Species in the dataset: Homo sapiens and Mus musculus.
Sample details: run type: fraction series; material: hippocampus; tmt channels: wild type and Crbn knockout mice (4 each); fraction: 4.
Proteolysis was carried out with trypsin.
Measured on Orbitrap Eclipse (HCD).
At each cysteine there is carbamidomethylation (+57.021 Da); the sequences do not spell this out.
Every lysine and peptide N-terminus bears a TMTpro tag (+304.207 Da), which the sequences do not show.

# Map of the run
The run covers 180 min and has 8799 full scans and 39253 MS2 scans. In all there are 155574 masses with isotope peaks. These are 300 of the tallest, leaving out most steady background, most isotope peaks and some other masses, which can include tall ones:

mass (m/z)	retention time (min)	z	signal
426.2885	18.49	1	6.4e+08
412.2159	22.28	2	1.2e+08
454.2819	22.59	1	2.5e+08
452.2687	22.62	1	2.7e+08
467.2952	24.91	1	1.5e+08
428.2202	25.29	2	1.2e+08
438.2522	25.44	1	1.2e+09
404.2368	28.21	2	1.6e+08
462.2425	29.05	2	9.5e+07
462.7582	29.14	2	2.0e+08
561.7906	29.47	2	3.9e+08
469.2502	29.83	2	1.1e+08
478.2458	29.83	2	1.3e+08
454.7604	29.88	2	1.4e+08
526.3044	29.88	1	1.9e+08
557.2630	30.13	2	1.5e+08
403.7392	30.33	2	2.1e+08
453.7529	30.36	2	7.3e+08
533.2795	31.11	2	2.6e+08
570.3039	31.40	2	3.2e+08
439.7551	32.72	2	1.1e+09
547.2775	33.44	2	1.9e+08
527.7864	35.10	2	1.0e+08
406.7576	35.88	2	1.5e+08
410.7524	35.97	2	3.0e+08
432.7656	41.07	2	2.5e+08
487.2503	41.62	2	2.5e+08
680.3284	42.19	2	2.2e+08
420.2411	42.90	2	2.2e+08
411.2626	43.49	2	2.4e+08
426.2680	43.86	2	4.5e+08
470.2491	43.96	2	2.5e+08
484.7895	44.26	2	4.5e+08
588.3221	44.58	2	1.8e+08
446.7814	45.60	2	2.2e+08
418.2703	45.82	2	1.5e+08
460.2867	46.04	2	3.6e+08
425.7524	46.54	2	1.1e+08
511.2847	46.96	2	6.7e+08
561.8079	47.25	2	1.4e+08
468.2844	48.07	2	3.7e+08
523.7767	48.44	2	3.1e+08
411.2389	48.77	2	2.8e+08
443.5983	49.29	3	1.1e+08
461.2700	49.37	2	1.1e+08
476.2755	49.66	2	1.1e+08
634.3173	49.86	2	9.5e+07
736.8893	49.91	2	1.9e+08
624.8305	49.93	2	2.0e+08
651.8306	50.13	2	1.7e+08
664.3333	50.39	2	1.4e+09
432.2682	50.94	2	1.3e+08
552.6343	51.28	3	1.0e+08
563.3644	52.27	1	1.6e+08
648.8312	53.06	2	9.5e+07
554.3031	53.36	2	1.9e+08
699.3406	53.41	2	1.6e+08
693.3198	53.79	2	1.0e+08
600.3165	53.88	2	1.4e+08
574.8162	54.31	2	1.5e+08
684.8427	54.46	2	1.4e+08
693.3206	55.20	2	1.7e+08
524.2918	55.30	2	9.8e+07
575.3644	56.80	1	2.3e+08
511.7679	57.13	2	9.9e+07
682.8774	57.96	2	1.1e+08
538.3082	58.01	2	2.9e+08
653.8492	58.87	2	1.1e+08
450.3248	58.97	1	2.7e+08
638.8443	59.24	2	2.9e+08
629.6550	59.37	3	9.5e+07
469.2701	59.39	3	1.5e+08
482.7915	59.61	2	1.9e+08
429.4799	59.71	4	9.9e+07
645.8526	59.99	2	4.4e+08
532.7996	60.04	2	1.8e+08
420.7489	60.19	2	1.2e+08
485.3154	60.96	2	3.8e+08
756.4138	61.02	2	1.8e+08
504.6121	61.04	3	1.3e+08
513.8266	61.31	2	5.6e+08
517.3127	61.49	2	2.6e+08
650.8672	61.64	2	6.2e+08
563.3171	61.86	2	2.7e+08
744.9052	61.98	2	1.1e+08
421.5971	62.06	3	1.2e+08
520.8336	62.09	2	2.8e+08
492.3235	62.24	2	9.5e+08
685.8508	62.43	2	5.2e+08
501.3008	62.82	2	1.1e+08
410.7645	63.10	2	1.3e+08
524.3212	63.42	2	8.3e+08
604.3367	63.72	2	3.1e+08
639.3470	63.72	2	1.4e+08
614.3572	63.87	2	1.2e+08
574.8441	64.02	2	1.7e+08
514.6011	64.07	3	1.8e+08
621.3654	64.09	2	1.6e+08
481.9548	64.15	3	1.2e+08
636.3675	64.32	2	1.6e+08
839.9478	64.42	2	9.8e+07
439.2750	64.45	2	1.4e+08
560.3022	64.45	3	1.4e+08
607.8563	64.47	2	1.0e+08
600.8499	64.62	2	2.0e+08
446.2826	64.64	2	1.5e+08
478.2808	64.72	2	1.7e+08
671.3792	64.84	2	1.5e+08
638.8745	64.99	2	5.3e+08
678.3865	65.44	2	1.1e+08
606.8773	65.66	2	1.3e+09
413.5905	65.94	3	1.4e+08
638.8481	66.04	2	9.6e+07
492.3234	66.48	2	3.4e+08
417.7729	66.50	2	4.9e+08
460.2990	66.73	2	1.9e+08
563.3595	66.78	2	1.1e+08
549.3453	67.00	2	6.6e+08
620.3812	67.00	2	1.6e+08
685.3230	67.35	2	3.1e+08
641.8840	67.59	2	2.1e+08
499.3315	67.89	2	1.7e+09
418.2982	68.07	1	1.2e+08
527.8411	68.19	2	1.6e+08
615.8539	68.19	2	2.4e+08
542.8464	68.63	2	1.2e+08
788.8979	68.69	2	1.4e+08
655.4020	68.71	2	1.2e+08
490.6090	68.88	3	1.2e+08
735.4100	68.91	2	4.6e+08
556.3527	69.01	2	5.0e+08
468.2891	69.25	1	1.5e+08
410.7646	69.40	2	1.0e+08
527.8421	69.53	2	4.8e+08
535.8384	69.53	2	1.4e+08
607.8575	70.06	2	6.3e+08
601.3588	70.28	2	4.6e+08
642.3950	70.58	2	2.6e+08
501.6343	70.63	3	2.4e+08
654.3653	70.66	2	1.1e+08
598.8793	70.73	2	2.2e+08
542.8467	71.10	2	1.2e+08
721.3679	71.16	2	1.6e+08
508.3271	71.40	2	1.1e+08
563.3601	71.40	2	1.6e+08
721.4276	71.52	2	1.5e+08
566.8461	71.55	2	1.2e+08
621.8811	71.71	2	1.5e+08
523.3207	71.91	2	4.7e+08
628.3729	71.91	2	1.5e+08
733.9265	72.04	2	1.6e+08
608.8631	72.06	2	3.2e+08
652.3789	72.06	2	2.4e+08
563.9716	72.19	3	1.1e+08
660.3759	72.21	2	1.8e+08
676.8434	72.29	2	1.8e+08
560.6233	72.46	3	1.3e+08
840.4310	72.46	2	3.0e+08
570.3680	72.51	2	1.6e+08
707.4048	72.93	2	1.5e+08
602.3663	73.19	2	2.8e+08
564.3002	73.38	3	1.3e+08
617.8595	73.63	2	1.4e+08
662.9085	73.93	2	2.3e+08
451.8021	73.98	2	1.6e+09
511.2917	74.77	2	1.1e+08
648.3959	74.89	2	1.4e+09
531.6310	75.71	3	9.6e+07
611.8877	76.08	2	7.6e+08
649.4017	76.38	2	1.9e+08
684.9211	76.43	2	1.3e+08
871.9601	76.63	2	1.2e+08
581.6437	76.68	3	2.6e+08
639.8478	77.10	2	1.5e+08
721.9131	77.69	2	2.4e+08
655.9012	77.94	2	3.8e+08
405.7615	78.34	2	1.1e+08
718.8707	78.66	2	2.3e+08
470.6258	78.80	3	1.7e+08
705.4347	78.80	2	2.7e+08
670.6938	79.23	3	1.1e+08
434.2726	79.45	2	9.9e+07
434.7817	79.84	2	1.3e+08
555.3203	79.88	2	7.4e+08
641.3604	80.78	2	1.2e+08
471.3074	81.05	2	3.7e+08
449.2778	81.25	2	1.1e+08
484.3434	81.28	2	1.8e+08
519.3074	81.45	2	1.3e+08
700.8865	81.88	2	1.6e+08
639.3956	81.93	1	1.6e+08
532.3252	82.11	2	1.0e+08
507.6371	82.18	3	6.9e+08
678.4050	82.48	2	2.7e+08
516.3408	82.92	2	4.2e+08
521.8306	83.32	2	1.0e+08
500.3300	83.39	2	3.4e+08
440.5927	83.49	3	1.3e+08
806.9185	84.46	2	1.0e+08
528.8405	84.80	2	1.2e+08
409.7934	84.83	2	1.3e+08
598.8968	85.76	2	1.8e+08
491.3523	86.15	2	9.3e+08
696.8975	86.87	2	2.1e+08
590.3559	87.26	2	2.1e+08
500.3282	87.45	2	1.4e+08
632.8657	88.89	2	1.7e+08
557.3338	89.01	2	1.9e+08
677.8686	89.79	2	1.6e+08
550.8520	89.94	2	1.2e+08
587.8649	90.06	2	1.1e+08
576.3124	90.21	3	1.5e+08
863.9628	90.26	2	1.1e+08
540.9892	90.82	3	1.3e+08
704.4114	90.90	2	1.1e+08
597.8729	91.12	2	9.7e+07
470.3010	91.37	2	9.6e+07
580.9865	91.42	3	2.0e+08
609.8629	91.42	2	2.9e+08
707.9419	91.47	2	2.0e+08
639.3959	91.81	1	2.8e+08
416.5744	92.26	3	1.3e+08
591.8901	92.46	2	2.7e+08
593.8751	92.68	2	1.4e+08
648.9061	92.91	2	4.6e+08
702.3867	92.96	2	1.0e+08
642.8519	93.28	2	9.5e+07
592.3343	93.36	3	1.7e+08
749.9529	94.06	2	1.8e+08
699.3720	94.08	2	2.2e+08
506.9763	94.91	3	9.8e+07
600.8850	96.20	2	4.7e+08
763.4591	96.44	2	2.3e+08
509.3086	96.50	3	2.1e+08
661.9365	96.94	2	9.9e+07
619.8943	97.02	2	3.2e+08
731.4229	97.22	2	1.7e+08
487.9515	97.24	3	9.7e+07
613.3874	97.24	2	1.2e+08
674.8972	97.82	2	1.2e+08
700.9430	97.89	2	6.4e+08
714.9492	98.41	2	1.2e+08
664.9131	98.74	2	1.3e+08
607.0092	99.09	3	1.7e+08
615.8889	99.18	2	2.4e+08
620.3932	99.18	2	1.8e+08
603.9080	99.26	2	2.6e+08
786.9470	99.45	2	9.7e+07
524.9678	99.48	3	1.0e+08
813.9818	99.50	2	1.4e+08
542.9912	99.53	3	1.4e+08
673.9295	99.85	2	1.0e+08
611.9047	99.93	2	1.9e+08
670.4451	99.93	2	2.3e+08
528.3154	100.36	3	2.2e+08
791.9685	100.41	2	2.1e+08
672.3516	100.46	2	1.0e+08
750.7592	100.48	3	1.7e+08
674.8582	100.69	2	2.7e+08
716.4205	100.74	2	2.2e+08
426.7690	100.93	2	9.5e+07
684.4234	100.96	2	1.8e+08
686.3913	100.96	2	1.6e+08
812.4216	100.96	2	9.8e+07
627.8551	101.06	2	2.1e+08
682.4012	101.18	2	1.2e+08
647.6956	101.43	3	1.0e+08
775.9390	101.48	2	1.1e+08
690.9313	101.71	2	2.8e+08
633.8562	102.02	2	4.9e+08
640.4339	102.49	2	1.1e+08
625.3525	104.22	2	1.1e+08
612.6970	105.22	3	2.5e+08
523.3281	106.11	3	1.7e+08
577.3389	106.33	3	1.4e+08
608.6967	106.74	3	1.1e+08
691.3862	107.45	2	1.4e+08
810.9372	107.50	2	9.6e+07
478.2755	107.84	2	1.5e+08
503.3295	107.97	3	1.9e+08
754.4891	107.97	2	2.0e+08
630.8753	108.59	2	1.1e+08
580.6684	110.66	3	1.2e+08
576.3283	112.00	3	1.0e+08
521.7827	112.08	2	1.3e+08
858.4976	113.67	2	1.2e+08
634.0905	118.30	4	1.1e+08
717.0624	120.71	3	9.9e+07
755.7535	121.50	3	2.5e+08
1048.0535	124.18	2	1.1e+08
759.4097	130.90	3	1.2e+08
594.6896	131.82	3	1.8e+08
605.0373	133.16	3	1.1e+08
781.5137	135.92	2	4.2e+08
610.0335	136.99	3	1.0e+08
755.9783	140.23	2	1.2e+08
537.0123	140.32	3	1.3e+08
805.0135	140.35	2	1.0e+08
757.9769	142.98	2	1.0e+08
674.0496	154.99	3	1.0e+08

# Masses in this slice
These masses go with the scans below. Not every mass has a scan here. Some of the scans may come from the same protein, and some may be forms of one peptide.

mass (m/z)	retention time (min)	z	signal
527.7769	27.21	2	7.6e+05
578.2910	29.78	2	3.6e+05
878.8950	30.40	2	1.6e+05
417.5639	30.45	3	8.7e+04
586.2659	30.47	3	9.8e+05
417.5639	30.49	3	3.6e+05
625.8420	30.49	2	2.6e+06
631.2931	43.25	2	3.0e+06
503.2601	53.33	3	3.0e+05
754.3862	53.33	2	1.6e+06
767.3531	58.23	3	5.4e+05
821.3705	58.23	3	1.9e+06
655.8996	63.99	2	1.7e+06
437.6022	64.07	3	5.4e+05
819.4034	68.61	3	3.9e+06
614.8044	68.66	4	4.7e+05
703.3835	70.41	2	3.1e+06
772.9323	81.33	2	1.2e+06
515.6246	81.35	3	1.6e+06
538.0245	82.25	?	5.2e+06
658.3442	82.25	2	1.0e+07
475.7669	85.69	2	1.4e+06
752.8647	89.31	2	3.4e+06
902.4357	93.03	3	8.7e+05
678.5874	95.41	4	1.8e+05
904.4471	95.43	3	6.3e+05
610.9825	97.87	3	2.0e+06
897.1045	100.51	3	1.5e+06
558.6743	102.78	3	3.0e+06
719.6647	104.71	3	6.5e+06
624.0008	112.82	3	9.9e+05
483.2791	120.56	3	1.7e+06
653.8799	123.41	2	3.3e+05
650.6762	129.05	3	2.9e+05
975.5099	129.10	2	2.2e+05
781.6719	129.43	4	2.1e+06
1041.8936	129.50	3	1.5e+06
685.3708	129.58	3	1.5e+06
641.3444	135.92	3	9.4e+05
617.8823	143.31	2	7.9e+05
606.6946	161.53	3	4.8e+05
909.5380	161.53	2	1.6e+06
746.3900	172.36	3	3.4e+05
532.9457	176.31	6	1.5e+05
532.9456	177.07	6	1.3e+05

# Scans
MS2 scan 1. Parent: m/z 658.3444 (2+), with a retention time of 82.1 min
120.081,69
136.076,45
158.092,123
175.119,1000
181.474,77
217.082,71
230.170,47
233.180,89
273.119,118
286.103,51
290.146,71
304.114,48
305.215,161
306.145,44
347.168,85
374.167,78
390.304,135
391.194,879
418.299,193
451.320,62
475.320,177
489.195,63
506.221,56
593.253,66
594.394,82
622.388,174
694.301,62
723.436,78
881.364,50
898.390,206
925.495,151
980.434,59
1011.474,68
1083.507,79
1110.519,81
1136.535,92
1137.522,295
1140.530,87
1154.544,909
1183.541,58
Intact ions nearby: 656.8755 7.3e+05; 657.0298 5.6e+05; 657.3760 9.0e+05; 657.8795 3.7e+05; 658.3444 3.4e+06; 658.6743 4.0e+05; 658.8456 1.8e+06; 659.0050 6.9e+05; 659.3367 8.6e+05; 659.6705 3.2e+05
Identified fragments: y1 at 175.119, y2 at 290.146, y3 at 391.194, y4 at 506.221, y5 at 593.253, y6 at 694.301, y8 at 898.390, b1 at 418.299, b2 at 475.320, b3 at 622.388, b4 at 723.436, b6 at 925.495, y1-17 at 158.092, y2-17 at 273.119, y3-17 at 374.167, y4-17 at 489.195, y8-17 at 881.364, a1 at 390.304, a3 at 594.394, internal DT at 217.082, internal TSD-18 at 286.103, internal TSD at 304.114, internal GFT at 306.145, F immonium at 120.081, tag ion at 305.215
Match: LGFTSDTDR
Match confidence: confident, 99%

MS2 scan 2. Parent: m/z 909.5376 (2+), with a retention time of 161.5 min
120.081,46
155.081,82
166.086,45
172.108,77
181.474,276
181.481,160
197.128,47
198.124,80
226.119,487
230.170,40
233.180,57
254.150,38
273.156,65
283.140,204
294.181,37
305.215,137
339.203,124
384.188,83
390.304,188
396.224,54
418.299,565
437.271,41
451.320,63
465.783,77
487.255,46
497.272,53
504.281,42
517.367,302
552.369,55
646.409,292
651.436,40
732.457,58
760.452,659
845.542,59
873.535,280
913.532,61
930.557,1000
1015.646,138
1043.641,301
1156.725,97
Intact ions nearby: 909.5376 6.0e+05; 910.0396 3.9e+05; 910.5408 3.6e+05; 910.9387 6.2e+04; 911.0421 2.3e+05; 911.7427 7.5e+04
Identified fragments: y1 at 166.086, y4 at 504.281, b1 at 418.299, b2 at 517.367, b3 at 646.409, b4 at 760.452, b5 at 873.535, b6 at 930.557, b7 at 1043.641, b8 at 1156.725, y4-17 at 487.255, b6-17 at 913.532, a1 at 390.304, a4 at 732.457, a5 at 845.542, a7 at 1015.646, internal GP at 155.081, internal PQ-28 at 198.124, internal PQ at 226.119, internal GPQ at 283.140, internal PQL at 339.203, internal TGPQ at 384.188, internal GPQL at 396.224, F immonium at 120.081, tag ion at 305.215
Match: IVENLGILTGPQLF
Match confidence: confident, 99%

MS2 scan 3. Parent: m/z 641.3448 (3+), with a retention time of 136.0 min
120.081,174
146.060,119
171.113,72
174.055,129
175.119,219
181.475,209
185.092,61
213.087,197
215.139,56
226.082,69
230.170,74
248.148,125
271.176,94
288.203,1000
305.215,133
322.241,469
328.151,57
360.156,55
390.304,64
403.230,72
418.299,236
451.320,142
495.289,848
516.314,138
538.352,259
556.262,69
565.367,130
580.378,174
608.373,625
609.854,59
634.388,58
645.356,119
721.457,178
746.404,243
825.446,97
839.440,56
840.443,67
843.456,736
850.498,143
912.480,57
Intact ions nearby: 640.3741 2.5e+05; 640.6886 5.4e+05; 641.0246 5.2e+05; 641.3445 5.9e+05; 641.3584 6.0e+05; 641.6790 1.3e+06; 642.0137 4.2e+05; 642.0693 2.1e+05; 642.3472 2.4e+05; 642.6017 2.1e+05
Identified fragments: y1 at 175.119, y2 at 288.203, y3 at 403.230, y4 at 516.314, y5 at 645.356, y6 at 746.404, y7 at 843.456, b1 at 495.289, b2 at 608.373, b3 at 721.457, b4 at 850.498, y2-17 at 271.176, y7-18 at 825.446, a2 at 580.378, internal DP-28 at 185.092, internal DP at 213.087, internal PTE at 328.151, internal PTELD at 556.262, tag ion at 305.215
Match: W[Trp->Kynurenin]ILENDPTELDLR
Match confidence: probable, 90%

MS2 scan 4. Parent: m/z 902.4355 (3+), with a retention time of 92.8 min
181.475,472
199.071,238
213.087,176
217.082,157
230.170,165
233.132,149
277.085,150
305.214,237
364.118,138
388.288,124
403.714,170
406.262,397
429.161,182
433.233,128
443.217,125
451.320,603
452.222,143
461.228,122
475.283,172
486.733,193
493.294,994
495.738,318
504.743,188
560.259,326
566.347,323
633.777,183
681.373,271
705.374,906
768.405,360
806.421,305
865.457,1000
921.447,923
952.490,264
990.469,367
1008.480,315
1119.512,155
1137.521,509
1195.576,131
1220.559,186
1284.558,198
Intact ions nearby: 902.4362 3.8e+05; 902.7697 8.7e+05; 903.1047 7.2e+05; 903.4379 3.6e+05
Identified fragments: y1 at 451.320, y2 at 566.347, y3 at 681.373, y4 at 768.405, y5 at 865.457, y5(2+) at 433.233, y6 at 952.490, y8 at 1195.576, b1 at 406.262, b2 at 493.294, b4 at 705.374, b5 at 806.421, b6 at 921.447, b7 at 1008.480, b8 at 1137.521, b9 at 1284.558, b2-18 at 475.283, b7-18 at 990.469, b8-18 at 1119.512, b9-64 at 1220.559, internal DT-18 at 199.071, internal PD at 213.087, internal DT at 217.082, internal EM[Oxidation] at 277.085, internal SEM[Oxidation] at 364.118, internal PDTD at 429.161, tag ion at 305.214
Match: TSPDTDSEM[Oxidation]LIDQSPSDDK
Match confidence: confident, 99%

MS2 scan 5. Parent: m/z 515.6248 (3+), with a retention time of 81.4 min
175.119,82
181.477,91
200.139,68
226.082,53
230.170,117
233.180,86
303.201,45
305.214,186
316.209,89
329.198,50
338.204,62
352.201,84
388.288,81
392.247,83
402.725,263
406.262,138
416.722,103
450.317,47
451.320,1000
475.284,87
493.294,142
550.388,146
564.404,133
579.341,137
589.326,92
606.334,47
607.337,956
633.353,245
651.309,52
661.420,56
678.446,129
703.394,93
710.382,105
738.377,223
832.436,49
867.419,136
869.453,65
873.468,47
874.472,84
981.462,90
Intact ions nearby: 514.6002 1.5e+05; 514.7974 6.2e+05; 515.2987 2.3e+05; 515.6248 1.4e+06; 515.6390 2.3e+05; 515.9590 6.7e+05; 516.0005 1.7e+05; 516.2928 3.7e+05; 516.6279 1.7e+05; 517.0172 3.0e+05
Identified fragments: y1 at 451.320, y2 at 564.404, y3 at 678.446, b1 at 406.262, b2 at 493.294, b3 at 607.337, b4 at 738.377, b5 at 867.419, b6 at 981.462, y3-17 at 661.420, b2-18 at 475.284, b3-18 at 589.326, a3 at 579.341, a4 at 710.382, tag ion at 305.214
Match: TSNMENIK
Match confidence: confident, 99%

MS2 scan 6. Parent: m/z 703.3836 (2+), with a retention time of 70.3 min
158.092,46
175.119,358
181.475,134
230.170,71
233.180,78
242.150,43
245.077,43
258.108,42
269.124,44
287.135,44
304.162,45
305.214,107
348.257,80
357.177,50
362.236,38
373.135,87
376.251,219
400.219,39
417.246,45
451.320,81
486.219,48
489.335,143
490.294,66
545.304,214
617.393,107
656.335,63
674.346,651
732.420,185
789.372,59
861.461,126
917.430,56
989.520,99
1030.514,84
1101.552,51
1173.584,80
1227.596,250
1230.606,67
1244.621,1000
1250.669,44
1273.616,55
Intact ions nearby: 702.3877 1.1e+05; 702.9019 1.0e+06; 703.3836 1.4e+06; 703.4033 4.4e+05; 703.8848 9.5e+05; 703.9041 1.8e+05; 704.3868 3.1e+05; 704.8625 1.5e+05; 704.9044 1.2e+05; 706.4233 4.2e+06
Identified fragments: y1 at 175.119, y2 at 304.162, y3 at 417.246, y4 at 545.304, y5 at 674.346, y6 at 789.372, y7 at 917.430, y8 at 1030.514, b1 at 376.251, b2 at 489.335, b3 at 617.393, b4 at 732.420, b5 at 861.461, b6 at 989.520, y1-17 at 158.092, y2-17 at 287.135, y3-17 at 400.219, y5-18 at 656.335, a1 at 348.257, internal IQ at 242.150, internal DE at 245.077, internal EQ at 258.108, internal IQD at 357.177, internal QDE at 373.135, internal IQDE at 486.219, tag ion at 305.214
Match: AIQDEQLER
Match confidence: confident, 99%

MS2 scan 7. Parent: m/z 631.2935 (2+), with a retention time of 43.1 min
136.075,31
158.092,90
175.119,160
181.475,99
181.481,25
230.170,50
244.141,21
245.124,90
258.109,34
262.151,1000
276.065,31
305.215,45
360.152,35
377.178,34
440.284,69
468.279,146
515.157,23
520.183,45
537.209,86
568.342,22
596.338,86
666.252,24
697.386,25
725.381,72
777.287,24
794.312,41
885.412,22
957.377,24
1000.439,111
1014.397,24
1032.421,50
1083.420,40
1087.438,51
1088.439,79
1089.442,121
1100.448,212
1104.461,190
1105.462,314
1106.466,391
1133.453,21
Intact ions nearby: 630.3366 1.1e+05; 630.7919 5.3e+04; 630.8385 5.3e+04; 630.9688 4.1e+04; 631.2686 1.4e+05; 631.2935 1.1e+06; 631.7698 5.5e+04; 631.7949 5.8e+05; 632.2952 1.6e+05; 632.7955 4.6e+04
Identified fragments: y1 at 175.119, y2 at 262.151, y3 at 377.178, y4 at 537.209, y5 at 666.252, y6 at 794.312, b1 at 468.279, b2 at 596.338, b3 at 725.381, b4 at 885.412, b5 at 1000.439, y1-17 at 158.092, y2-18 at 244.141, y2-17 at 245.124, y3-17 at 360.152, y4-17 at 520.183, y6-17 at 777.287, a1 at 440.284, a2 at 568.342, a3 at 697.386, internal QE at 258.109, internal CD at 276.065, Y immonium at 136.075, tag ion at 305.215
Match: YQECDSR
Match confidence: confident, 99%

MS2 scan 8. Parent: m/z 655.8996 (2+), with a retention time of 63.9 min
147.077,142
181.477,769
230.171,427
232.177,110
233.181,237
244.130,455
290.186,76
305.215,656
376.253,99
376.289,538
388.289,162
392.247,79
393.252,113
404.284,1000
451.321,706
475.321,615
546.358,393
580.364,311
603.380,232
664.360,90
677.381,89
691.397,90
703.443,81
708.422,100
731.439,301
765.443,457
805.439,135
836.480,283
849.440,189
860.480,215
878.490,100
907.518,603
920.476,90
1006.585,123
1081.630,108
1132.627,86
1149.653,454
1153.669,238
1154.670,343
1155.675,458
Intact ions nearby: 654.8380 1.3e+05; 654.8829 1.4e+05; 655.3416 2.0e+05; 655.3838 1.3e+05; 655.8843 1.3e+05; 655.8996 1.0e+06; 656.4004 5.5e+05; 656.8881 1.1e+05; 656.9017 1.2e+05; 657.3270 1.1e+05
Identified fragments: y1 at 451.321, y2 at 580.364, y3 at 708.422, y4 at 765.443, y5 at 836.480, y6 at 907.518, b1 at 404.284, b2 at 475.321, b3 at 546.358, b4 at 603.380, b5 at 731.439, b6 at 860.480, y3-17 at 691.397, a1 at 376.289, a5 at 703.443, tag ion at 305.215
Match: VAAGQEK
Match confidence: confident, 99%

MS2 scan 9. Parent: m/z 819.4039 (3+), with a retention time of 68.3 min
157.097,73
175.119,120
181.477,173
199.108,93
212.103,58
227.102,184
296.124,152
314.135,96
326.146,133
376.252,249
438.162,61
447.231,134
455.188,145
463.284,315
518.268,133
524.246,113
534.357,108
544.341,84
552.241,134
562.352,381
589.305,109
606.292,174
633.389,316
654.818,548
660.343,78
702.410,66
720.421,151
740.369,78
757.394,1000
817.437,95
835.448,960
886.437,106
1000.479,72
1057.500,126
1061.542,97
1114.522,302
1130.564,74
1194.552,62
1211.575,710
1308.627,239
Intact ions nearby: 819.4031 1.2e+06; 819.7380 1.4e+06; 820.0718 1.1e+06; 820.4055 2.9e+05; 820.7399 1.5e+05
Identified fragments: y1 at 175.119, y4 at 447.231, y5 at 518.268, y6 at 589.305, y7 at 660.343, y8 at 757.394, y9 at 886.437, y10 at 1000.479, y11 at 1057.500, y12 at 1114.522, y13 at 1211.575, y13(2+) at 606.292, y14 at 1308.627, y14(2+) at 654.818, b1 at 376.252, b2 at 463.284, b3 at 562.352, b4 at 633.389, b5 at 720.421, b6 at 835.448, b8 at 1061.542, y8-17 at 740.369, y13-17 at 1194.552, b3-18 at 544.341, b5-18 at 702.410, b6-18 at 817.437, b9-18 at 1130.564, a3 at 534.357, internal PE-28 at 199.108, internal PGG at 212.103, internal PE at 227.102, internal PES-18 at 296.124, internal PES at 314.135, internal PGGN at 326.146, internal PGGNE at 455.188, internal PPGGNE at 552.241
Match: ASVASDPESPPGGNEPAAASGQR
Match confidence: confident, 99%

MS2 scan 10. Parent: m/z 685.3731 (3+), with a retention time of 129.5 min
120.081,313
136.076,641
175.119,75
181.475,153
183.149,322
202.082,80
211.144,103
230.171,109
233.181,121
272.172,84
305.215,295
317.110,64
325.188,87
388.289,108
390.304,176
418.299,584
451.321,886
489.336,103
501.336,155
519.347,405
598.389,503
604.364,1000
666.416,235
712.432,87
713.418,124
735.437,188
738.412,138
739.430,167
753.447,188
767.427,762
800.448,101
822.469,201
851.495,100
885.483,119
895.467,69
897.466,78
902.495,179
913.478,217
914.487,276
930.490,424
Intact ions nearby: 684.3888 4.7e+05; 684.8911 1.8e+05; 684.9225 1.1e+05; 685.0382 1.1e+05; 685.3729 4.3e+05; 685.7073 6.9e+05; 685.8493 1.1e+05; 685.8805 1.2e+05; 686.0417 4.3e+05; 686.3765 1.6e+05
Identified fragments: y1 at 451.321, y2 at 598.389, y3 at 713.418, y4 at 800.448, y5 at 914.487, b1 at 418.299, b2 at 489.336, b3 at 604.364, b4 at 767.427, b5 at 930.490, y5-17 at 897.466, a1 at 390.304, a4 at 739.430, a5 at 902.495, internal PI-28 at 183.149, internal NS at 202.082, internal PI at 211.144, internal NSD at 317.110, internal PIN at 325.188, F immonium at 120.081, Y immonium at 136.076, tag ion at 305.215
Match: LADYYPINSDFK
Match confidence: confident, 99%

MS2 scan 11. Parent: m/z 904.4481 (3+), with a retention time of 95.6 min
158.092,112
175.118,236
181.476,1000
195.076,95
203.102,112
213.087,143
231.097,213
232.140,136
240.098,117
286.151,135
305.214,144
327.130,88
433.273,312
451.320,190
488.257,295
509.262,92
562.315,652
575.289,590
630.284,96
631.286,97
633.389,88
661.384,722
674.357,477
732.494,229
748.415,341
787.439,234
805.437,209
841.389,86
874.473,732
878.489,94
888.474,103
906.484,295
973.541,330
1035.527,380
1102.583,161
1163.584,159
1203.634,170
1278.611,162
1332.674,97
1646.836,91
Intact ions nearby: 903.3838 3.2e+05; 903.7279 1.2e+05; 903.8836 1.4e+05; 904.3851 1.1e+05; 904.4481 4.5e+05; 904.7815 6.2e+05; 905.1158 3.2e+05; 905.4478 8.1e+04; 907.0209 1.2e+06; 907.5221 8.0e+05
Identified fragments: y1 at 175.118, y4 at 488.257, y5 at 575.289, y6 at 674.357, y7 at 787.439, y8 at 874.473, y9 at 973.541, y10 at 1102.583, y11 at 1203.634, y12 at 1332.674, b1 at 433.273, b2 at 562.315, b3 at 661.384, b4 at 748.415, b5 at 805.437, b6 at 906.484, b7 at 1035.527, b8 at 1163.584, b9 at 1278.611, y1-17 at 158.092, y2-17 at 286.151, b6-18 at 888.474, a3 at 633.389, a6 at 878.489, internal TE-28 at 203.102, internal TE-18 at 213.087, internal TE at 231.097, tag ion at 305.214
Match: QEVSGTEQDTETEVSLVSGQQR
Match confidence: confident, 99%

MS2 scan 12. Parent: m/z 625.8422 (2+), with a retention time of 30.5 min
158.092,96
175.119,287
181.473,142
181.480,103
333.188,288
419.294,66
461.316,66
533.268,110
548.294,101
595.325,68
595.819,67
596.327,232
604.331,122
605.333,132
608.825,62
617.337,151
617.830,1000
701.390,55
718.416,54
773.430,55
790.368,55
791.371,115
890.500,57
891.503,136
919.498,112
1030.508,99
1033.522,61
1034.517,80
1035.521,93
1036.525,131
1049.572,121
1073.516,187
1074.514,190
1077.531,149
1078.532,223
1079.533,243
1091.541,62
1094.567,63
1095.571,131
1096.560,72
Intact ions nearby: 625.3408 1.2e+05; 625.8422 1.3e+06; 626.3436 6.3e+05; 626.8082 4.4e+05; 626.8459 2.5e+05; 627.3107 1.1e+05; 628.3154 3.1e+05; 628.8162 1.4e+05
Identified fragments: y1 at 175.119, y3 at 333.188, y5 at 533.268, y7 at 790.368, b1 at 461.316, b3 at 718.416, y1-17 at 158.092, b3-17 at 701.390
Match: RQEAEGTR
Match confidence: confident, 98%

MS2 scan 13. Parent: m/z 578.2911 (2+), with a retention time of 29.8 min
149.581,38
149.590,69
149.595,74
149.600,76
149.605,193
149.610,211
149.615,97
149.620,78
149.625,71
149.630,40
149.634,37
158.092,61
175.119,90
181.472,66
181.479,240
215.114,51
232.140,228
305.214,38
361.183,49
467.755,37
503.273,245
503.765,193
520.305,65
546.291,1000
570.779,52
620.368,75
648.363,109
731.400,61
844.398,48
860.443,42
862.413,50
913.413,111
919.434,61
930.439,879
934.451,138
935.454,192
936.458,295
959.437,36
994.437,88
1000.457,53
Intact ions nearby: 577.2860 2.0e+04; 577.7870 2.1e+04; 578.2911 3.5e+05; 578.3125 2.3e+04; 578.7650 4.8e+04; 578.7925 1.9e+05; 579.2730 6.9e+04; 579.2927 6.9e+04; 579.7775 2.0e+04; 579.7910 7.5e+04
Identified fragments: y1 at 175.119, y2 at 232.140, y3 at 361.183, b3 at 520.305, b4 at 648.363, y1-17 at 158.092, y2-17 at 215.114, b5-64 at 731.400, b6-64 at 860.443, a4 at 620.368, precursor-64(2+) at 546.291, tag ion at 305.214
Match: GTGQM[Oxidation]EGR
Match confidence: probable, 90%

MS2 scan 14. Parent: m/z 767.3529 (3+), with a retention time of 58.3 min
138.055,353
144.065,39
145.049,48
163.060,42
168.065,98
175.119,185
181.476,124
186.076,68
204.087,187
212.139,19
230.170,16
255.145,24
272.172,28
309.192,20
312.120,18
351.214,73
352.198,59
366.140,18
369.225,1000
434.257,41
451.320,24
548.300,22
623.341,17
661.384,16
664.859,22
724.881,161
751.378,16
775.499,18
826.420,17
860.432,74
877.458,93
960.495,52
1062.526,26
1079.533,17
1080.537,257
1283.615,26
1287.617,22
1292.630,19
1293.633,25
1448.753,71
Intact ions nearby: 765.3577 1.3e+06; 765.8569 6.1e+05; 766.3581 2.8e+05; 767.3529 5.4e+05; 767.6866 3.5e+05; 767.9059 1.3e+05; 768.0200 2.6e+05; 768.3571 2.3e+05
Identified fragments: y1 at 175.119, y2 at 272.172, y3 at 369.225, b1 at 434.257, b2 at 548.300, b3 at 661.384, b5 at 877.458, y2-17 at 255.145, y3-18 at 351.214, y3-17 at 352.198, b5-17 at 860.432, oxonium HexNAc fragment at 138.055, oxonium HexNAc fragment at 144.065, oxonium HexNAc-2H2O at 168.065, oxonium HexNAc-H2O at 186.076, oxonium HexNAc at 204.087, oxonium HexHexNAc at 366.140, Y0(2+) at 623.341, Y1(2+) at 724.881, Y2(2+) at 826.420, Y1 at 1448.753
Match: EN[Glycan:HexNAc2Hex4]ITDPPR
Match confidence: probable, 90%

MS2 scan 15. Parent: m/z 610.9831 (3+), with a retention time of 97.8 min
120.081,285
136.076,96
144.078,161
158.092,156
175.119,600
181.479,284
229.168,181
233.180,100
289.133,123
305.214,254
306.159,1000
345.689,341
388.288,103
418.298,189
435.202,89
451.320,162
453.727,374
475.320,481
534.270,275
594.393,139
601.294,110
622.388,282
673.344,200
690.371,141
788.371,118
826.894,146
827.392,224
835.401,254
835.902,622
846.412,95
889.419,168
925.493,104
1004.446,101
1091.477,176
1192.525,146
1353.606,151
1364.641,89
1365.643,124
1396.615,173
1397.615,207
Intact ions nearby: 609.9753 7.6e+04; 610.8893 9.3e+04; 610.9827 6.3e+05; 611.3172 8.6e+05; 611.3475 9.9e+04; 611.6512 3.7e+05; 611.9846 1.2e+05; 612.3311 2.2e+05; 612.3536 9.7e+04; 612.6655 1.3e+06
Relative to scan 1, the neutral mass is about 515.25 Da heavier. Recurring here: scan 1's b1, b2, b3, b6 and y1.
Identified fragments: y1 at 175.119, y2 at 306.159, y3 at 435.202, y4 at 534.270, y5 at 690.371, y5(2+) at 345.689, y7(2+) at 453.727, b1 at 418.298, b2 at 475.320, b3 at 622.388, b6 at 925.493, y1-17 at 158.092, y2-17 at 289.133, y5-17 at 673.344, y6-17 at 788.371, y7-17 at 889.419, y8-17 at 1004.446, y9-17 at 1091.477, y10-17 at 1192.525, y12-17 at 1396.615, a3 at 594.393, F immonium at 120.081, tag ion at 305.214, y12-17+i at 1397.615
Match: LGFTSDTDRVEMR
Match confidence: confident, 99%

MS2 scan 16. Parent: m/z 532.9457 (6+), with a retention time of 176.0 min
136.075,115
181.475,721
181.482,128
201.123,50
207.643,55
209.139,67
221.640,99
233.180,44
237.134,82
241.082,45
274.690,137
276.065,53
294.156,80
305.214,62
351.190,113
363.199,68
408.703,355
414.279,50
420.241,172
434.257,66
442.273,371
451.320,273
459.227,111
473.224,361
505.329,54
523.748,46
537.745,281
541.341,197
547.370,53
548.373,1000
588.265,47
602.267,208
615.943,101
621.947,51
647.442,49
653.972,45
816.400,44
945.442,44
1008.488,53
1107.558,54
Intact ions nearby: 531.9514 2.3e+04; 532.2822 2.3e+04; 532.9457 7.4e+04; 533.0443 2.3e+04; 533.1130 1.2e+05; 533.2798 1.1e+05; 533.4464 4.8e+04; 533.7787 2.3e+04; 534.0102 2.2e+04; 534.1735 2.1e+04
Identified fragments: y1 at 451.320, y2 at 548.373, y2(2+) at 274.690, y3 at 647.442, b1 at 442.273, b1(2+) at 221.640, b2 at 541.341, b3(2+) at 351.190, b4 at 816.400, b4(2+) at 408.703, b5 at 945.442, b5(2+) at 473.224, b6(2+) at 537.745, b7(2+) at 602.267, b12(3+) at 588.265, b13(3+) at 621.947, a1 at 414.279, internal VH-28 at 209.139, internal VH at 237.134, internal CD at 276.065, internal GVH at 294.156, Y immonium at 136.075, tag ion at 305.214
Match: HVCDEEEVEGHHTIYIGVHVPK
Match confidence: confident, 99%

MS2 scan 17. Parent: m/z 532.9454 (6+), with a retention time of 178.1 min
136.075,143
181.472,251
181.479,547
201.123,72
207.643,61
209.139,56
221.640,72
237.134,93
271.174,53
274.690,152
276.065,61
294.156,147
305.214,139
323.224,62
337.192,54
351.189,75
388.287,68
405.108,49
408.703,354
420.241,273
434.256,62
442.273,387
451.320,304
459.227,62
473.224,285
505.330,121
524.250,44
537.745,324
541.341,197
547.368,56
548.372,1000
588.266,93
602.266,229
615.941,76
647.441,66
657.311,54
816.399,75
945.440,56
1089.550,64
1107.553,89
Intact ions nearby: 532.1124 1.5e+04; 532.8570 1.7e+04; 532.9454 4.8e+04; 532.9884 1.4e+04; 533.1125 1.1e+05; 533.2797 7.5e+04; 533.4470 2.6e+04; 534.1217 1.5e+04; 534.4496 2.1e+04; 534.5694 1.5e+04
The same precursor as scan 16, but 2 min later. The peaks in common include that scan's b5(2+), b6(2+), b7(2+), b12(3+), y1, y2, y2(2+) and y3.
Identified fragments: y1 at 451.320, y2 at 548.372, y2(2+) at 274.690, y3 at 647.441, b1 at 442.273, b1(2+) at 221.640, b2 at 541.341, b2(2+) at 271.174, b3(2+) at 351.189, b4 at 816.399, b4(2+) at 408.703, b5 at 945.440, b5(2+) at 473.224, b6(2+) at 537.745, b7(2+) at 602.266, b12(3+) at 588.266, internal VH-28 at 209.139, internal VH at 237.134, internal CD at 276.065, internal GVH at 294.156, internal CDE at 405.108, Y immonium at 136.075, tag ion at 305.214
Match: HVCDEEEVEGHHTIYIGVHVPK
Match confidence: confident, 99%

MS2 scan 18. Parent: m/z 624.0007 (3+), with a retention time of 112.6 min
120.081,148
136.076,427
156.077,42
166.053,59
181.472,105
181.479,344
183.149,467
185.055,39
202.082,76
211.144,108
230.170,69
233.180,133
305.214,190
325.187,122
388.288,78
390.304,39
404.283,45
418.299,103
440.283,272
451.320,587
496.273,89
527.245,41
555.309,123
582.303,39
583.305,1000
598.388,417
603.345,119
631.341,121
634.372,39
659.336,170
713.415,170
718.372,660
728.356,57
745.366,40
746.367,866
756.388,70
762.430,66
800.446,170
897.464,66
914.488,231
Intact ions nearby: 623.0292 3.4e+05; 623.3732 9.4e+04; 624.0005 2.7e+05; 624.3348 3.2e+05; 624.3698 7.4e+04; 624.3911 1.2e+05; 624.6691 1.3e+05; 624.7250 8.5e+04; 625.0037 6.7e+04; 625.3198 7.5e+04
Against scan 10, this peptide measures about 184.12 Da lighter. Recurring here: that scan's y1, y2, y3, y4 and y5. Moved by the same mass: that scan's b4 to 583.305 (b2 here), b5 to 746.367 (b3 here).
Identified fragments: y1 at 451.320, y2 at 598.388, y3 at 713.415, y4 at 800.446, y5 at 914.488, b2 at 583.305, b3 at 746.367, y5-17 at 897.464, b3-18 at 728.356, a2 at 555.309, a3 at 718.372, internal PI-28 at 183.149, internal NS at 202.082, internal PI at 211.144, internal PIN at 325.187, internal PINSD at 527.245, F immonium at 120.081, Y immonium at 136.076, tag ion at 305.214
Match: DYYPINSDFK
Match confidence: confident, 99%

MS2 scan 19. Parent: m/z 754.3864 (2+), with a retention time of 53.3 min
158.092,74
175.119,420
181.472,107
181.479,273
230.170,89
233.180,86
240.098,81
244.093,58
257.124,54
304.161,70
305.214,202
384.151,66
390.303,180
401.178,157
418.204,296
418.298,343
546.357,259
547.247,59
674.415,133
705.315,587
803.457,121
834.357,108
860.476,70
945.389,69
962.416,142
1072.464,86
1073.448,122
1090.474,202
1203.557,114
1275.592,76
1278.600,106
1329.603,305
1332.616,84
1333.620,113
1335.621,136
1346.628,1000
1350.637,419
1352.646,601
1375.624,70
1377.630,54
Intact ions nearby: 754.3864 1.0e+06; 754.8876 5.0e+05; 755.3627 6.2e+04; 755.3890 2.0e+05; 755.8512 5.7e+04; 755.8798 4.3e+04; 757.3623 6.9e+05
Identified fragments: y1 at 175.119, y2 at 304.161, y3 at 418.204, y4 at 547.247, y6 at 705.315, y7 at 834.357, y8 at 962.416, y9 at 1090.474, b1 at 418.298, b2 at 546.357, b3 at 674.415, b4 at 803.457, b5 at 860.476, y1-17 at 158.092, y3-17 at 401.178, y8-17 at 945.389, y9-18 at 1072.464, y9-17 at 1073.448, a1 at 390.303, internal EN at 244.093, internal QQ at 257.124, tag ion at 305.214
Match: LQQEGTENER
Match confidence: confident, 99%

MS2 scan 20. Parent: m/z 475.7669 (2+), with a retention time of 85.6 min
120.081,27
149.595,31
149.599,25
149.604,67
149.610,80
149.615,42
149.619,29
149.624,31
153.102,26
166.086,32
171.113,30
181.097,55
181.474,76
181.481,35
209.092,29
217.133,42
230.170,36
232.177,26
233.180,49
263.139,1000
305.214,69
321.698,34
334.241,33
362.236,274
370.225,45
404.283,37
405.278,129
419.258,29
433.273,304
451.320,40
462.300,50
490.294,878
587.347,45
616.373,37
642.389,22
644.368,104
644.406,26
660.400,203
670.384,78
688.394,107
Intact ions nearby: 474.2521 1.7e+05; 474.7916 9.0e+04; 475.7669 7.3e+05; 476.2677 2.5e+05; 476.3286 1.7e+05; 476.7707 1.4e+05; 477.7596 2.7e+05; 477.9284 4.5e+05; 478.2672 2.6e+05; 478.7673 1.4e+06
Identified fragments: y1 at 166.086, y2 at 263.139, b1 at 362.236, b2 at 433.273, b3 at 490.294, b4 at 587.347, b5 at 688.394, b5-18 at 670.384, a1 at 334.241, a2 at 405.278, a3 at 462.300, a5 at 660.400, F immonium at 120.081, tag ion at 305.214
Match: GAGPTPF
Match confidence: confident, 98%

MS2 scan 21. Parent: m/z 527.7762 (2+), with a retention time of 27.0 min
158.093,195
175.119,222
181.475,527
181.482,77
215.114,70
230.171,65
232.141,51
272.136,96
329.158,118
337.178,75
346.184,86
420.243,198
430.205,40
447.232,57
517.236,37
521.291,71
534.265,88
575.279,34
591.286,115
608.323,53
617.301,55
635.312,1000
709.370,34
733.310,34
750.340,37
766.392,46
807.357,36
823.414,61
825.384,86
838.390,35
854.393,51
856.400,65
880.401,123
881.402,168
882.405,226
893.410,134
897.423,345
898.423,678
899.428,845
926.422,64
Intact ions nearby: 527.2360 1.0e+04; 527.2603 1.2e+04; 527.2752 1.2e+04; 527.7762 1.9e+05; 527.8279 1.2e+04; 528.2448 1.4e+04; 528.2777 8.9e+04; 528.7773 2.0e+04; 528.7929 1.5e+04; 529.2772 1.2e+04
Identified fragments: y1 at 175.119, y2 at 232.141, y4 at 346.184, y5 at 447.232, y6 at 534.265, y7 at 635.312, b1 at 420.243, b2 at 521.291, b3 at 608.323, b4 at 709.370, b5 at 766.392, b6 at 823.414, y1-17 at 158.093, y2-17 at 215.114, y3-17 at 272.136, y4-17 at 329.158, y5-17 at 430.205, y6-17 at 517.236, y7-18 at 617.301
Match: DTSTGGGR
Match confidence: confident, 99%

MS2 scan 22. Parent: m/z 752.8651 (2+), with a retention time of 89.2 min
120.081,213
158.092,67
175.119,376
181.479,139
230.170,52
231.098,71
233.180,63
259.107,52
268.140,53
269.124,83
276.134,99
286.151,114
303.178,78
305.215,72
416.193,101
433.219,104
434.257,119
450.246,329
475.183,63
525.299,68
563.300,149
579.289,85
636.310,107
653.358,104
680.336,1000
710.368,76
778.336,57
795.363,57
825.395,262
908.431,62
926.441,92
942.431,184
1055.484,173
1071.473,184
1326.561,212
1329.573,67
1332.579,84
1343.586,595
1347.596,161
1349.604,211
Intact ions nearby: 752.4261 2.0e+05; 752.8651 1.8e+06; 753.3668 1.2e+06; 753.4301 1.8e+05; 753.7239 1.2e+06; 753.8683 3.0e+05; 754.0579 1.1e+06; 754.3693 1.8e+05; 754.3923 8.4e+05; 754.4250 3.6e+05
Identified fragments: y1 at 175.119, y2 at 303.178, y3 at 450.246, y4 at 579.289, y5 at 680.336, y6 at 795.363, y7 at 942.431, y8 at 1071.473, b1 at 434.257, b2 at 563.300, b3 at 710.368, b4 at 825.395, b5 at 926.441, b6 at 1055.484, y1-17 at 158.092, y2-17 at 286.151, y3-17 at 433.219, y6-17 at 778.336, b5-18 at 908.431, internal TE at 231.098, internal FQ at 276.134, F immonium at 120.081, tag ion at 305.215
Match: EEFDTEFQR
Match confidence: confident, 99%

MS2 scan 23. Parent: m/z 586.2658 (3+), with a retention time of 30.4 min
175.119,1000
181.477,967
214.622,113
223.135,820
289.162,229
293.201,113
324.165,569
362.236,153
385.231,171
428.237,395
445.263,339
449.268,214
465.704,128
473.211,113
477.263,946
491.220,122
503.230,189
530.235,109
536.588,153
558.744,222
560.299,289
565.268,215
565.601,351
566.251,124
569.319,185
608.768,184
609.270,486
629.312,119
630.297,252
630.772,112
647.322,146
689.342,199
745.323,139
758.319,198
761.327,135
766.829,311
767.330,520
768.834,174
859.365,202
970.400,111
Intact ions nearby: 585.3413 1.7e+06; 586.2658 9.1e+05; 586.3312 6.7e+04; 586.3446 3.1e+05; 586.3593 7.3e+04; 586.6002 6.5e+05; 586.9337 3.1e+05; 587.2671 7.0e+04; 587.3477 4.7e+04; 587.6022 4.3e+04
Identified fragments: y1 at 175.119, y3 at 445.263, y3(2+) at 223.135, y5 at 647.322, y5(2+) at 324.165, b1 at 362.236, b2 at 477.263, y3-17 at 428.237, y3-17(2+) at 214.622, y5-18 at 629.312, y5-17 at 630.297, y6-17 at 745.323, y7-17 at 859.365, b3-64 at 560.299, b4-64 at 689.342, a2 at 449.268, internal SDNR at 473.211
Match: GDM[Oxidation]EQNDSDNRR
Match confidence: confident, 99%

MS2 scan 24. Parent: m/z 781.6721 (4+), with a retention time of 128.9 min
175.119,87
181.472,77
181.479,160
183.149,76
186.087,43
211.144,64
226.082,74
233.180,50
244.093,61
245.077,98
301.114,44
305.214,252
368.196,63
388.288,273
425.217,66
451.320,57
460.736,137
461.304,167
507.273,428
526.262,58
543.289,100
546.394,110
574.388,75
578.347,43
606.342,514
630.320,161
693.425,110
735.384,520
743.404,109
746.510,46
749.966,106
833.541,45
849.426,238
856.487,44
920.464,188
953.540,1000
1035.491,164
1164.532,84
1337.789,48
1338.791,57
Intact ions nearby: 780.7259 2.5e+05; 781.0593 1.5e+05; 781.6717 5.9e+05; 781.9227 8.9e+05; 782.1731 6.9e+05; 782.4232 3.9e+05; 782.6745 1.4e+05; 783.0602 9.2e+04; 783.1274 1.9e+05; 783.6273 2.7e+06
Identified fragments: y1 at 175.119, y5 at 543.289, y6 at 630.320, y7 at 743.404, y8 at 856.487, y9 at 953.540, y10(2+) at 693.425, y11(2+) at 749.966, b2 at 507.273, b3 at 606.342, b4 at 735.384, b5 at 849.426, b6 at 920.464, b7 at 1035.491, b8 at 1164.532, y5-17 at 526.262, a3 at 578.347, internal PL-28 at 183.149, internal NA at 186.087, internal PL at 211.144, internal EN-18 at 226.082, internal EN at 244.093, internal DE at 245.077, internal NAD at 301.114, internal LK at 546.394, internal SILK at 746.510, tag ion at 305.214
Match: SDVENADESSSSILKPLISPAAER
Match confidence: confident, 99%

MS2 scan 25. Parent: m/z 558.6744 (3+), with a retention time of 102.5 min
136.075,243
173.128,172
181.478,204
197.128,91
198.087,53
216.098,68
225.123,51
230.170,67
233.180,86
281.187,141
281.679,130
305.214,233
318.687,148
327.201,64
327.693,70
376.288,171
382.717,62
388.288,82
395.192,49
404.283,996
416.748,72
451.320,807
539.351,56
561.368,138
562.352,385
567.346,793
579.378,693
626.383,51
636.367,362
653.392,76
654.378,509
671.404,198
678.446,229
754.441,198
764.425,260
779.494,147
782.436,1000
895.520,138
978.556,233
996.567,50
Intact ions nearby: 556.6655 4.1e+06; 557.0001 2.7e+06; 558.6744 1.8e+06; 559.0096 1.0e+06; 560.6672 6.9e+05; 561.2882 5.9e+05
Identified fragments: y1 at 451.320, y2 at 579.378, y3 at 678.446, y4 at 779.494, b1 at 404.283, b2 at 567.346, b3 at 654.378, b4 at 782.436, b5 at 895.520, b6 at 996.567, y2-18 at 561.368, y2-17 at 562.352, y2-17(2+) at 281.679, b3-18 at 636.367, b4-18 at 764.425, b6-18 at 978.556, a1 at 376.288, a2 at 539.351, a3 at 626.383, a4 at 754.441, internal SQ-18 at 198.087, internal SQ at 216.098, Y immonium at 136.075, tag ion at 305.214
Match: VYSQLTVQK
Match confidence: likely, 70%
Alternatives: VYSQITVQK [unlikely, 30%]

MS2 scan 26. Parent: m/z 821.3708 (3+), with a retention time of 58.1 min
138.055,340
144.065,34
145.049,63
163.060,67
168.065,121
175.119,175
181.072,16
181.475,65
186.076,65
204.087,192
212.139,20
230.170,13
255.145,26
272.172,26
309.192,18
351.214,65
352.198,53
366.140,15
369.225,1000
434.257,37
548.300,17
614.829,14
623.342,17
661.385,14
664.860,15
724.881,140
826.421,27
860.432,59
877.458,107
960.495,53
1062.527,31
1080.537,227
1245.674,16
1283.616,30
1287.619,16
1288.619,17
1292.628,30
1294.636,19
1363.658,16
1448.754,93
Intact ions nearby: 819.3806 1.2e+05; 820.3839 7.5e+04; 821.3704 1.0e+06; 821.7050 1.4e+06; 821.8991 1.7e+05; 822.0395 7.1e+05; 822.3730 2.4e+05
Identified fragments: y1 at 175.119, y2 at 272.172, y3 at 369.225, b1 at 434.257, b2 at 548.300, b3 at 661.385, b5 at 877.458, y2-17 at 255.145, y3-18 at 351.214, y3-17 at 352.198, b5-17 at 860.432, oxonium HexNAc fragment at 138.055, oxonium HexNAc fragment at 144.065, oxonium HexNAc-2H2O at 168.065, oxonium HexNAc-H2O at 186.076, oxonium HexNAc at 204.087, oxonium HexHexNAc at 366.140, Y0(2+) at 623.342, Y1(2+) at 724.881, Y2(2+) at 826.421, Y0 at 1245.674, Y1 at 1448.754
Match: EN[Glycan:HexNAc2Hex5]ITDPPR
Match confidence: probable, 90%

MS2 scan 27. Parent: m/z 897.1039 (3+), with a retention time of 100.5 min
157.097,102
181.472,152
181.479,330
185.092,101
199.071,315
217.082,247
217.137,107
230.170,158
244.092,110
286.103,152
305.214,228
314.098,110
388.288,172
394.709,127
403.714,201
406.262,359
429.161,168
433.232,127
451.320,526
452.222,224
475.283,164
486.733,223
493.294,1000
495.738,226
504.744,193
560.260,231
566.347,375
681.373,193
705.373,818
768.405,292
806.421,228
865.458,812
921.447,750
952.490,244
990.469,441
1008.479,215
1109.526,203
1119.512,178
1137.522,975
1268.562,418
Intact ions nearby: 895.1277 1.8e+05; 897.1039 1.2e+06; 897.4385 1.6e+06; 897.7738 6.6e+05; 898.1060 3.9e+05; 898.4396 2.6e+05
Relative to scan 4, the neutral mass is about 15.99 Da lighter. Shared peaks include scan 4's b8, y1, y2, y3, y4, y5, y5(2+) and y6. Moved by the same mass: scan 4's b9 to 1268.562.
Identified fragments: y1 at 451.320, y2 at 566.347, y3 at 681.373, y4 at 768.405, y5 at 865.458, y5(2+) at 433.232, y6 at 952.490, b1 at 406.262, b2 at 493.294, b4 at 705.373, b5 at 806.421, b6 at 921.447, b7 at 1008.479, b8 at 1137.522, b9 at 1268.562, b2-18 at 475.283, b7-18 at 990.469, b8-18 at 1119.512, a8 at 1109.526, internal SP-28 at 157.097, internal SP at 185.092, internal DT-18 at 199.071, internal DT at 217.082, internal DQ at 244.092, internal PDTD at 429.161, tag ion at 305.214
Match: TSPDTDSEMLIDQSPSDDK
Match confidence: confident, 99%

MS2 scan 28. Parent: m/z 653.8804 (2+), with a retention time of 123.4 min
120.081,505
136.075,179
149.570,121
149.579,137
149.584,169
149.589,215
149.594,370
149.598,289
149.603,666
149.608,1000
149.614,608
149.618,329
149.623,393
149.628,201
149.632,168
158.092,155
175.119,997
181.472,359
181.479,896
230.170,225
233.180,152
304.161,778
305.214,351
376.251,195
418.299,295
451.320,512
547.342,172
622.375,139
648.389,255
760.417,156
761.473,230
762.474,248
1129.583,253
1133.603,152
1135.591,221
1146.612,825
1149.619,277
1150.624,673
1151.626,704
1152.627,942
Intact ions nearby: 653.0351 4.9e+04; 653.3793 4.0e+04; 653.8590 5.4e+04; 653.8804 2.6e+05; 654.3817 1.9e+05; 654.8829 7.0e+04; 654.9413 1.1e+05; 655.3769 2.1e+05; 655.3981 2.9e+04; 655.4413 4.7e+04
Identified fragments: y1 at 175.119, y2 at 304.161, y6 at 760.417, b1 at 418.299, b2 at 547.342, b3 at 648.389, b4 at 761.473, y1-17 at 158.092, tag ion at 305.214
Match: LETLLEER
Match confidence: likely, 80%

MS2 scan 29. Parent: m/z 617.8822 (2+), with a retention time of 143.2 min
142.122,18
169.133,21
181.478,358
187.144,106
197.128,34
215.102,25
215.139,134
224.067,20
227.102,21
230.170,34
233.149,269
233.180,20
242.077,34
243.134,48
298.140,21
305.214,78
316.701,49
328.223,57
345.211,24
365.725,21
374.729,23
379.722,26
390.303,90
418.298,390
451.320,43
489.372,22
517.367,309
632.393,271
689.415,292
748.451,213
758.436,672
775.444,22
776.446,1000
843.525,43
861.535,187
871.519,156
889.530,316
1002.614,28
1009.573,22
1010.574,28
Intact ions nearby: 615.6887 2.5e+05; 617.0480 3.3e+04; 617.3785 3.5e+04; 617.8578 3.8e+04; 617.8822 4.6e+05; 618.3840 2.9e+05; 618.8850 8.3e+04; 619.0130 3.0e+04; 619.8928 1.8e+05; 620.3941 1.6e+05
Identified fragments: y2 at 233.149, b1 at 418.298, b2 at 517.367, b3 at 632.393, b4 at 689.415, b5 at 776.446, b6 at 889.530, b7 at 1002.614, y2-18 at 215.139, y3-18 at 328.223, b5-18 at 758.436, b6-18 at 871.519, a1 at 390.303, a2 at 489.372, a5 at 748.451, a6 at 861.535, internal VD at 215.102, tag ion at 305.214
Match: LVDGSLLTL
Match confidence: confident, 99%

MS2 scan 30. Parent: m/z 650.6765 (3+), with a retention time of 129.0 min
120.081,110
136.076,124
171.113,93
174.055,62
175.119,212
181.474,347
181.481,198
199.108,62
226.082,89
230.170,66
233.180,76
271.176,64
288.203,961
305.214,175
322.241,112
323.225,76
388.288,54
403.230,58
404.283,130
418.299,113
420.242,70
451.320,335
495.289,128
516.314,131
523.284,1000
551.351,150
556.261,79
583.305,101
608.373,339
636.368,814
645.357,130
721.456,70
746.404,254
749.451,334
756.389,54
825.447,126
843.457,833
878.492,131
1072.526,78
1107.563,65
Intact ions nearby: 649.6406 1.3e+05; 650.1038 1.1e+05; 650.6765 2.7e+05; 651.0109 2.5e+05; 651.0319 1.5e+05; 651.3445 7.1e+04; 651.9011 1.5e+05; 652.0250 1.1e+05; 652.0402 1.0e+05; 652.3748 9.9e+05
Against scan 3, this peptide measures about 28.00 Da heavier. The peaks in common include that scan's y1, y2, y3, y4, y5, y6 and y7. Shifted by that mass: scan 3's b1 to 523.284, b2 to 636.368, b3 to 749.451, b4 to 878.492.
Identified fragments: y1 at 175.119, y2 at 288.203, y3 at 403.230, y4 at 516.314, y5 at 645.357, y6 at 746.404, y7 at 843.457, y9 at 1072.526, b1 at 523.284, b2 at 636.368, b3 at 749.451, b4 at 878.492, b6 at 1107.563, y2-17 at 271.176, y7-18 at 825.447, a1 at 495.289, a2 at 608.373, a3 at 721.456, internal PT-28 at 171.113, internal PT at 199.108, internal PTELD at 556.261, tag ion at 305.214
Match: W[Dioxidation]ILENDPTELDLR
Match confidence: probable, 90%

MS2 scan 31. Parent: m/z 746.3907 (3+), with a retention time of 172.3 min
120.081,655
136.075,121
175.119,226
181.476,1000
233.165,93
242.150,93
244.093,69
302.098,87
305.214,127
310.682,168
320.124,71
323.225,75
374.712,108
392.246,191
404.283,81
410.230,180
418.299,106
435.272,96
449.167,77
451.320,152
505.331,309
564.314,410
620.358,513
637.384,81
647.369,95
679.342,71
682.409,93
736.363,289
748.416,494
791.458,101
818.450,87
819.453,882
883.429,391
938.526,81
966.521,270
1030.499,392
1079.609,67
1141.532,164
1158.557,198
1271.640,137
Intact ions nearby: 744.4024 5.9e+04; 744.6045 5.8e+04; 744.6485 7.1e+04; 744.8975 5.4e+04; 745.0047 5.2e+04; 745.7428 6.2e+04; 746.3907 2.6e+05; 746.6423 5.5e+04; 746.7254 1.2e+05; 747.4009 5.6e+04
Identified fragments: y1 at 175.119, y3 at 435.272, y4 at 564.314, y5 at 679.342, y6 at 736.363, y7 at 883.429, y8 at 1030.499, y9 at 1158.557, y10 at 1271.640, b1 at 392.246, b2 at 505.331, b3 at 620.358, b4 at 748.416, b5 at 819.453, b6 at 966.521, b7 at 1079.609, y9-17 at 1141.532, a5 at 791.458, a6 at 938.526, internal LQ at 242.150, internal DQ at 244.093, internal GDE at 302.098, internal FGD at 320.124, internal FGDE at 449.167, F immonium at 120.081, tag ion at 305.214
Match: SIDQAFLQFFGDEFLR
Match confidence: confident, 99%

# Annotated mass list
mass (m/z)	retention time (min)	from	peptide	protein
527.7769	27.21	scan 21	DTSTGGGR	Grin1
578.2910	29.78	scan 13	GTGQM[Oxidation]EGR	G3bp2
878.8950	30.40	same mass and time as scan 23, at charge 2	GDM[Oxidation]EQNDSDNRR	G3bp2
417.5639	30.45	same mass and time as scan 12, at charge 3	RQEAEGTR	Amph
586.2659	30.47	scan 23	GDM[Oxidation]EQNDSDNRR	G3bp2
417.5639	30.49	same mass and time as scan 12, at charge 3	RQEAEGTR	Amph
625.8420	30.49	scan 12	RQEAEGTR	Amph
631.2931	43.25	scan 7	YQECDSR	Grin1
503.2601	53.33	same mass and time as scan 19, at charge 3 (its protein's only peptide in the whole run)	LQQEGTENER	Hook1 (rests on one peptide)
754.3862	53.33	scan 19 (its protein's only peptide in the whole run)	LQQEGTENER	Hook1 (rests on one peptide)
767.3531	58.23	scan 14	EN[Glycan:HexNAc2Hex4]ITDPPR	Grin1
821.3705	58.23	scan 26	EN[Glycan:HexNAc2Hex5]ITDPPR	Grin1
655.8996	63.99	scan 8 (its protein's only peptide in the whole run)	VAAGQEK	Rnf141 (rests on one peptide)
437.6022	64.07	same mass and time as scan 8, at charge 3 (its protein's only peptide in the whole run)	VAAGQEK	Rnf141 (rests on one peptide)
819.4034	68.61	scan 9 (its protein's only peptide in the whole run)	ASVASDPESPPGGNEPAAASGQR	Rnmt (rests on one peptide)
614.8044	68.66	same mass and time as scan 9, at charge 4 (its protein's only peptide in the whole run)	ASVASDPESPPGGNEPAAASGQR	Rnmt (rests on one peptide)
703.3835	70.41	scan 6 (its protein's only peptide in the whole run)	AIQDEQLER	Tmem266 (rests on one peptide)
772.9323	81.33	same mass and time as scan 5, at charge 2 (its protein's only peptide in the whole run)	TSNMENIK	Hnmt (rests on one peptide)
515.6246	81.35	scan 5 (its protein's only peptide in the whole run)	TSNMENIK	Hnmt (rests on one peptide)
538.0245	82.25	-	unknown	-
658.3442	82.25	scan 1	LGFTSDTDR	Ank1
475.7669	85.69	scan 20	GAGPTPF	Selenoo
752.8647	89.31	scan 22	EEFDTEFQR	Selenoo
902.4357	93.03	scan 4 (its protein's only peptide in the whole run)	TSPDTDSEM[Oxidation]LIDQSPSDDK	Fam169a (rests on one peptide)
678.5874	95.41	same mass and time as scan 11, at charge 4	QEVSGTEQDTETEVSLVSGQQR	Ank1
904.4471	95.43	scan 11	QEVSGTEQDTETEVSLVSGQQR	Ank1
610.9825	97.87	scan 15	LGFTSDTDRVEMR	Ank1
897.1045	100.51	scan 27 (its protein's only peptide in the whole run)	TSPDTDSEMLIDQSPSDDK	Fam169a (rests on one peptide)
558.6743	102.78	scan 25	VYSQLTVQK (I or L uncertain)	Eps8l2 (or a close relative)
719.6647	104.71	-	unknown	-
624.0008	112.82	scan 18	DYYPINSDFK	Slc4a4
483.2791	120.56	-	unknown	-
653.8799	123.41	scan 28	LETLLEER (uncertain)	Grin1 (or a close relative), if the peptide is right
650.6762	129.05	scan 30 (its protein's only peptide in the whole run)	W[Dioxidation]ILENDPTELDLR	Nedd4 (rests on one peptide)
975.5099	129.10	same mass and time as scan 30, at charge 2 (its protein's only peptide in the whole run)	W[Dioxidation]ILENDPTELDLR	Nedd4 (rests on one peptide)
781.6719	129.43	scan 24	SDVENADESSSSILKPLISPAAER	Slc4a4
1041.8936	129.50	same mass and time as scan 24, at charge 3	SDVENADESSSSILKPLISPAAER	Slc4a4
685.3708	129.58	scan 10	LADYYPINSDFK	Slc4a4
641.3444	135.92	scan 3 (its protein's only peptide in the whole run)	W[Trp->Kynurenin]ILENDPTELDLR	Nedd4 (rests on one peptide)
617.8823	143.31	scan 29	LVDGSLLTL	Amph
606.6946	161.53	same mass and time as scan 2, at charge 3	IVENLGILTGPQLF	Eps8l2
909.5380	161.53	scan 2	IVENLGILTGPQLF	Eps8l2
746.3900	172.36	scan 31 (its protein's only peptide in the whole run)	SIDQAFLQFFGDEFLR	Scai (rests on one peptide)
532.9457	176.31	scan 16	HVCDEEEVEGHHTIYIGVHVPK	Slc4a4
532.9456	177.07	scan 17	HVCDEEEVEGHHTIYIGVHVPK	Slc4a4

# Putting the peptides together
- Scans 1, 11 and 15: 3 peptides of Ankyrin-1 (Ank1, Q02357). These scans cover residues 1390-1402 and 1646-1667 of its 1862 residues.
- Scans 2 and 25: 2 peptides of Epidermal growth factor receptor kinase substrate 8-like protein 2 (Eps8l2, Q99K30). These scans cover residues 649-662 and 680-688 of its 729 residues. 1 of the peptides could also come from a close relative.
- Scans 7, 14, 21 and 26: 3 peptides of Glutamate receptor ionotropic, NMDA 1 (Grin1, P35438). These scans cover residues 299-306, 795-801 and 899-906 of its 938 residues. Scan 28 may belong here too.
- Scans 10, 16, 17, 18 and 24: 4 peptides of Electrogenic sodium bicarbonate cotransporter 1 (Slc4a4, O88343). These scans cover residues 16-37, 68-91 and 607-618 of its 1079 residues.
- Scans 12 and 29: 2 peptides of Amphiphysin (Amph, Q7TQF7). These scans cover residues 48-55 and 113-121 of its 686 residues.
- Scans 13 and 23: 2 peptides of Ras GTPase-activating protein-binding protein 2 (G3bp2, P97379). These scans cover residues 312-323 and 469-476 of its 482 residues.
- Scans 20 and 22: 2 peptides of Protein adenylyltransferase SelO, mitochondrial (Selenoo, Q9DBC0). These scans cover residues 178-184 and 411-419 of its 667 residues.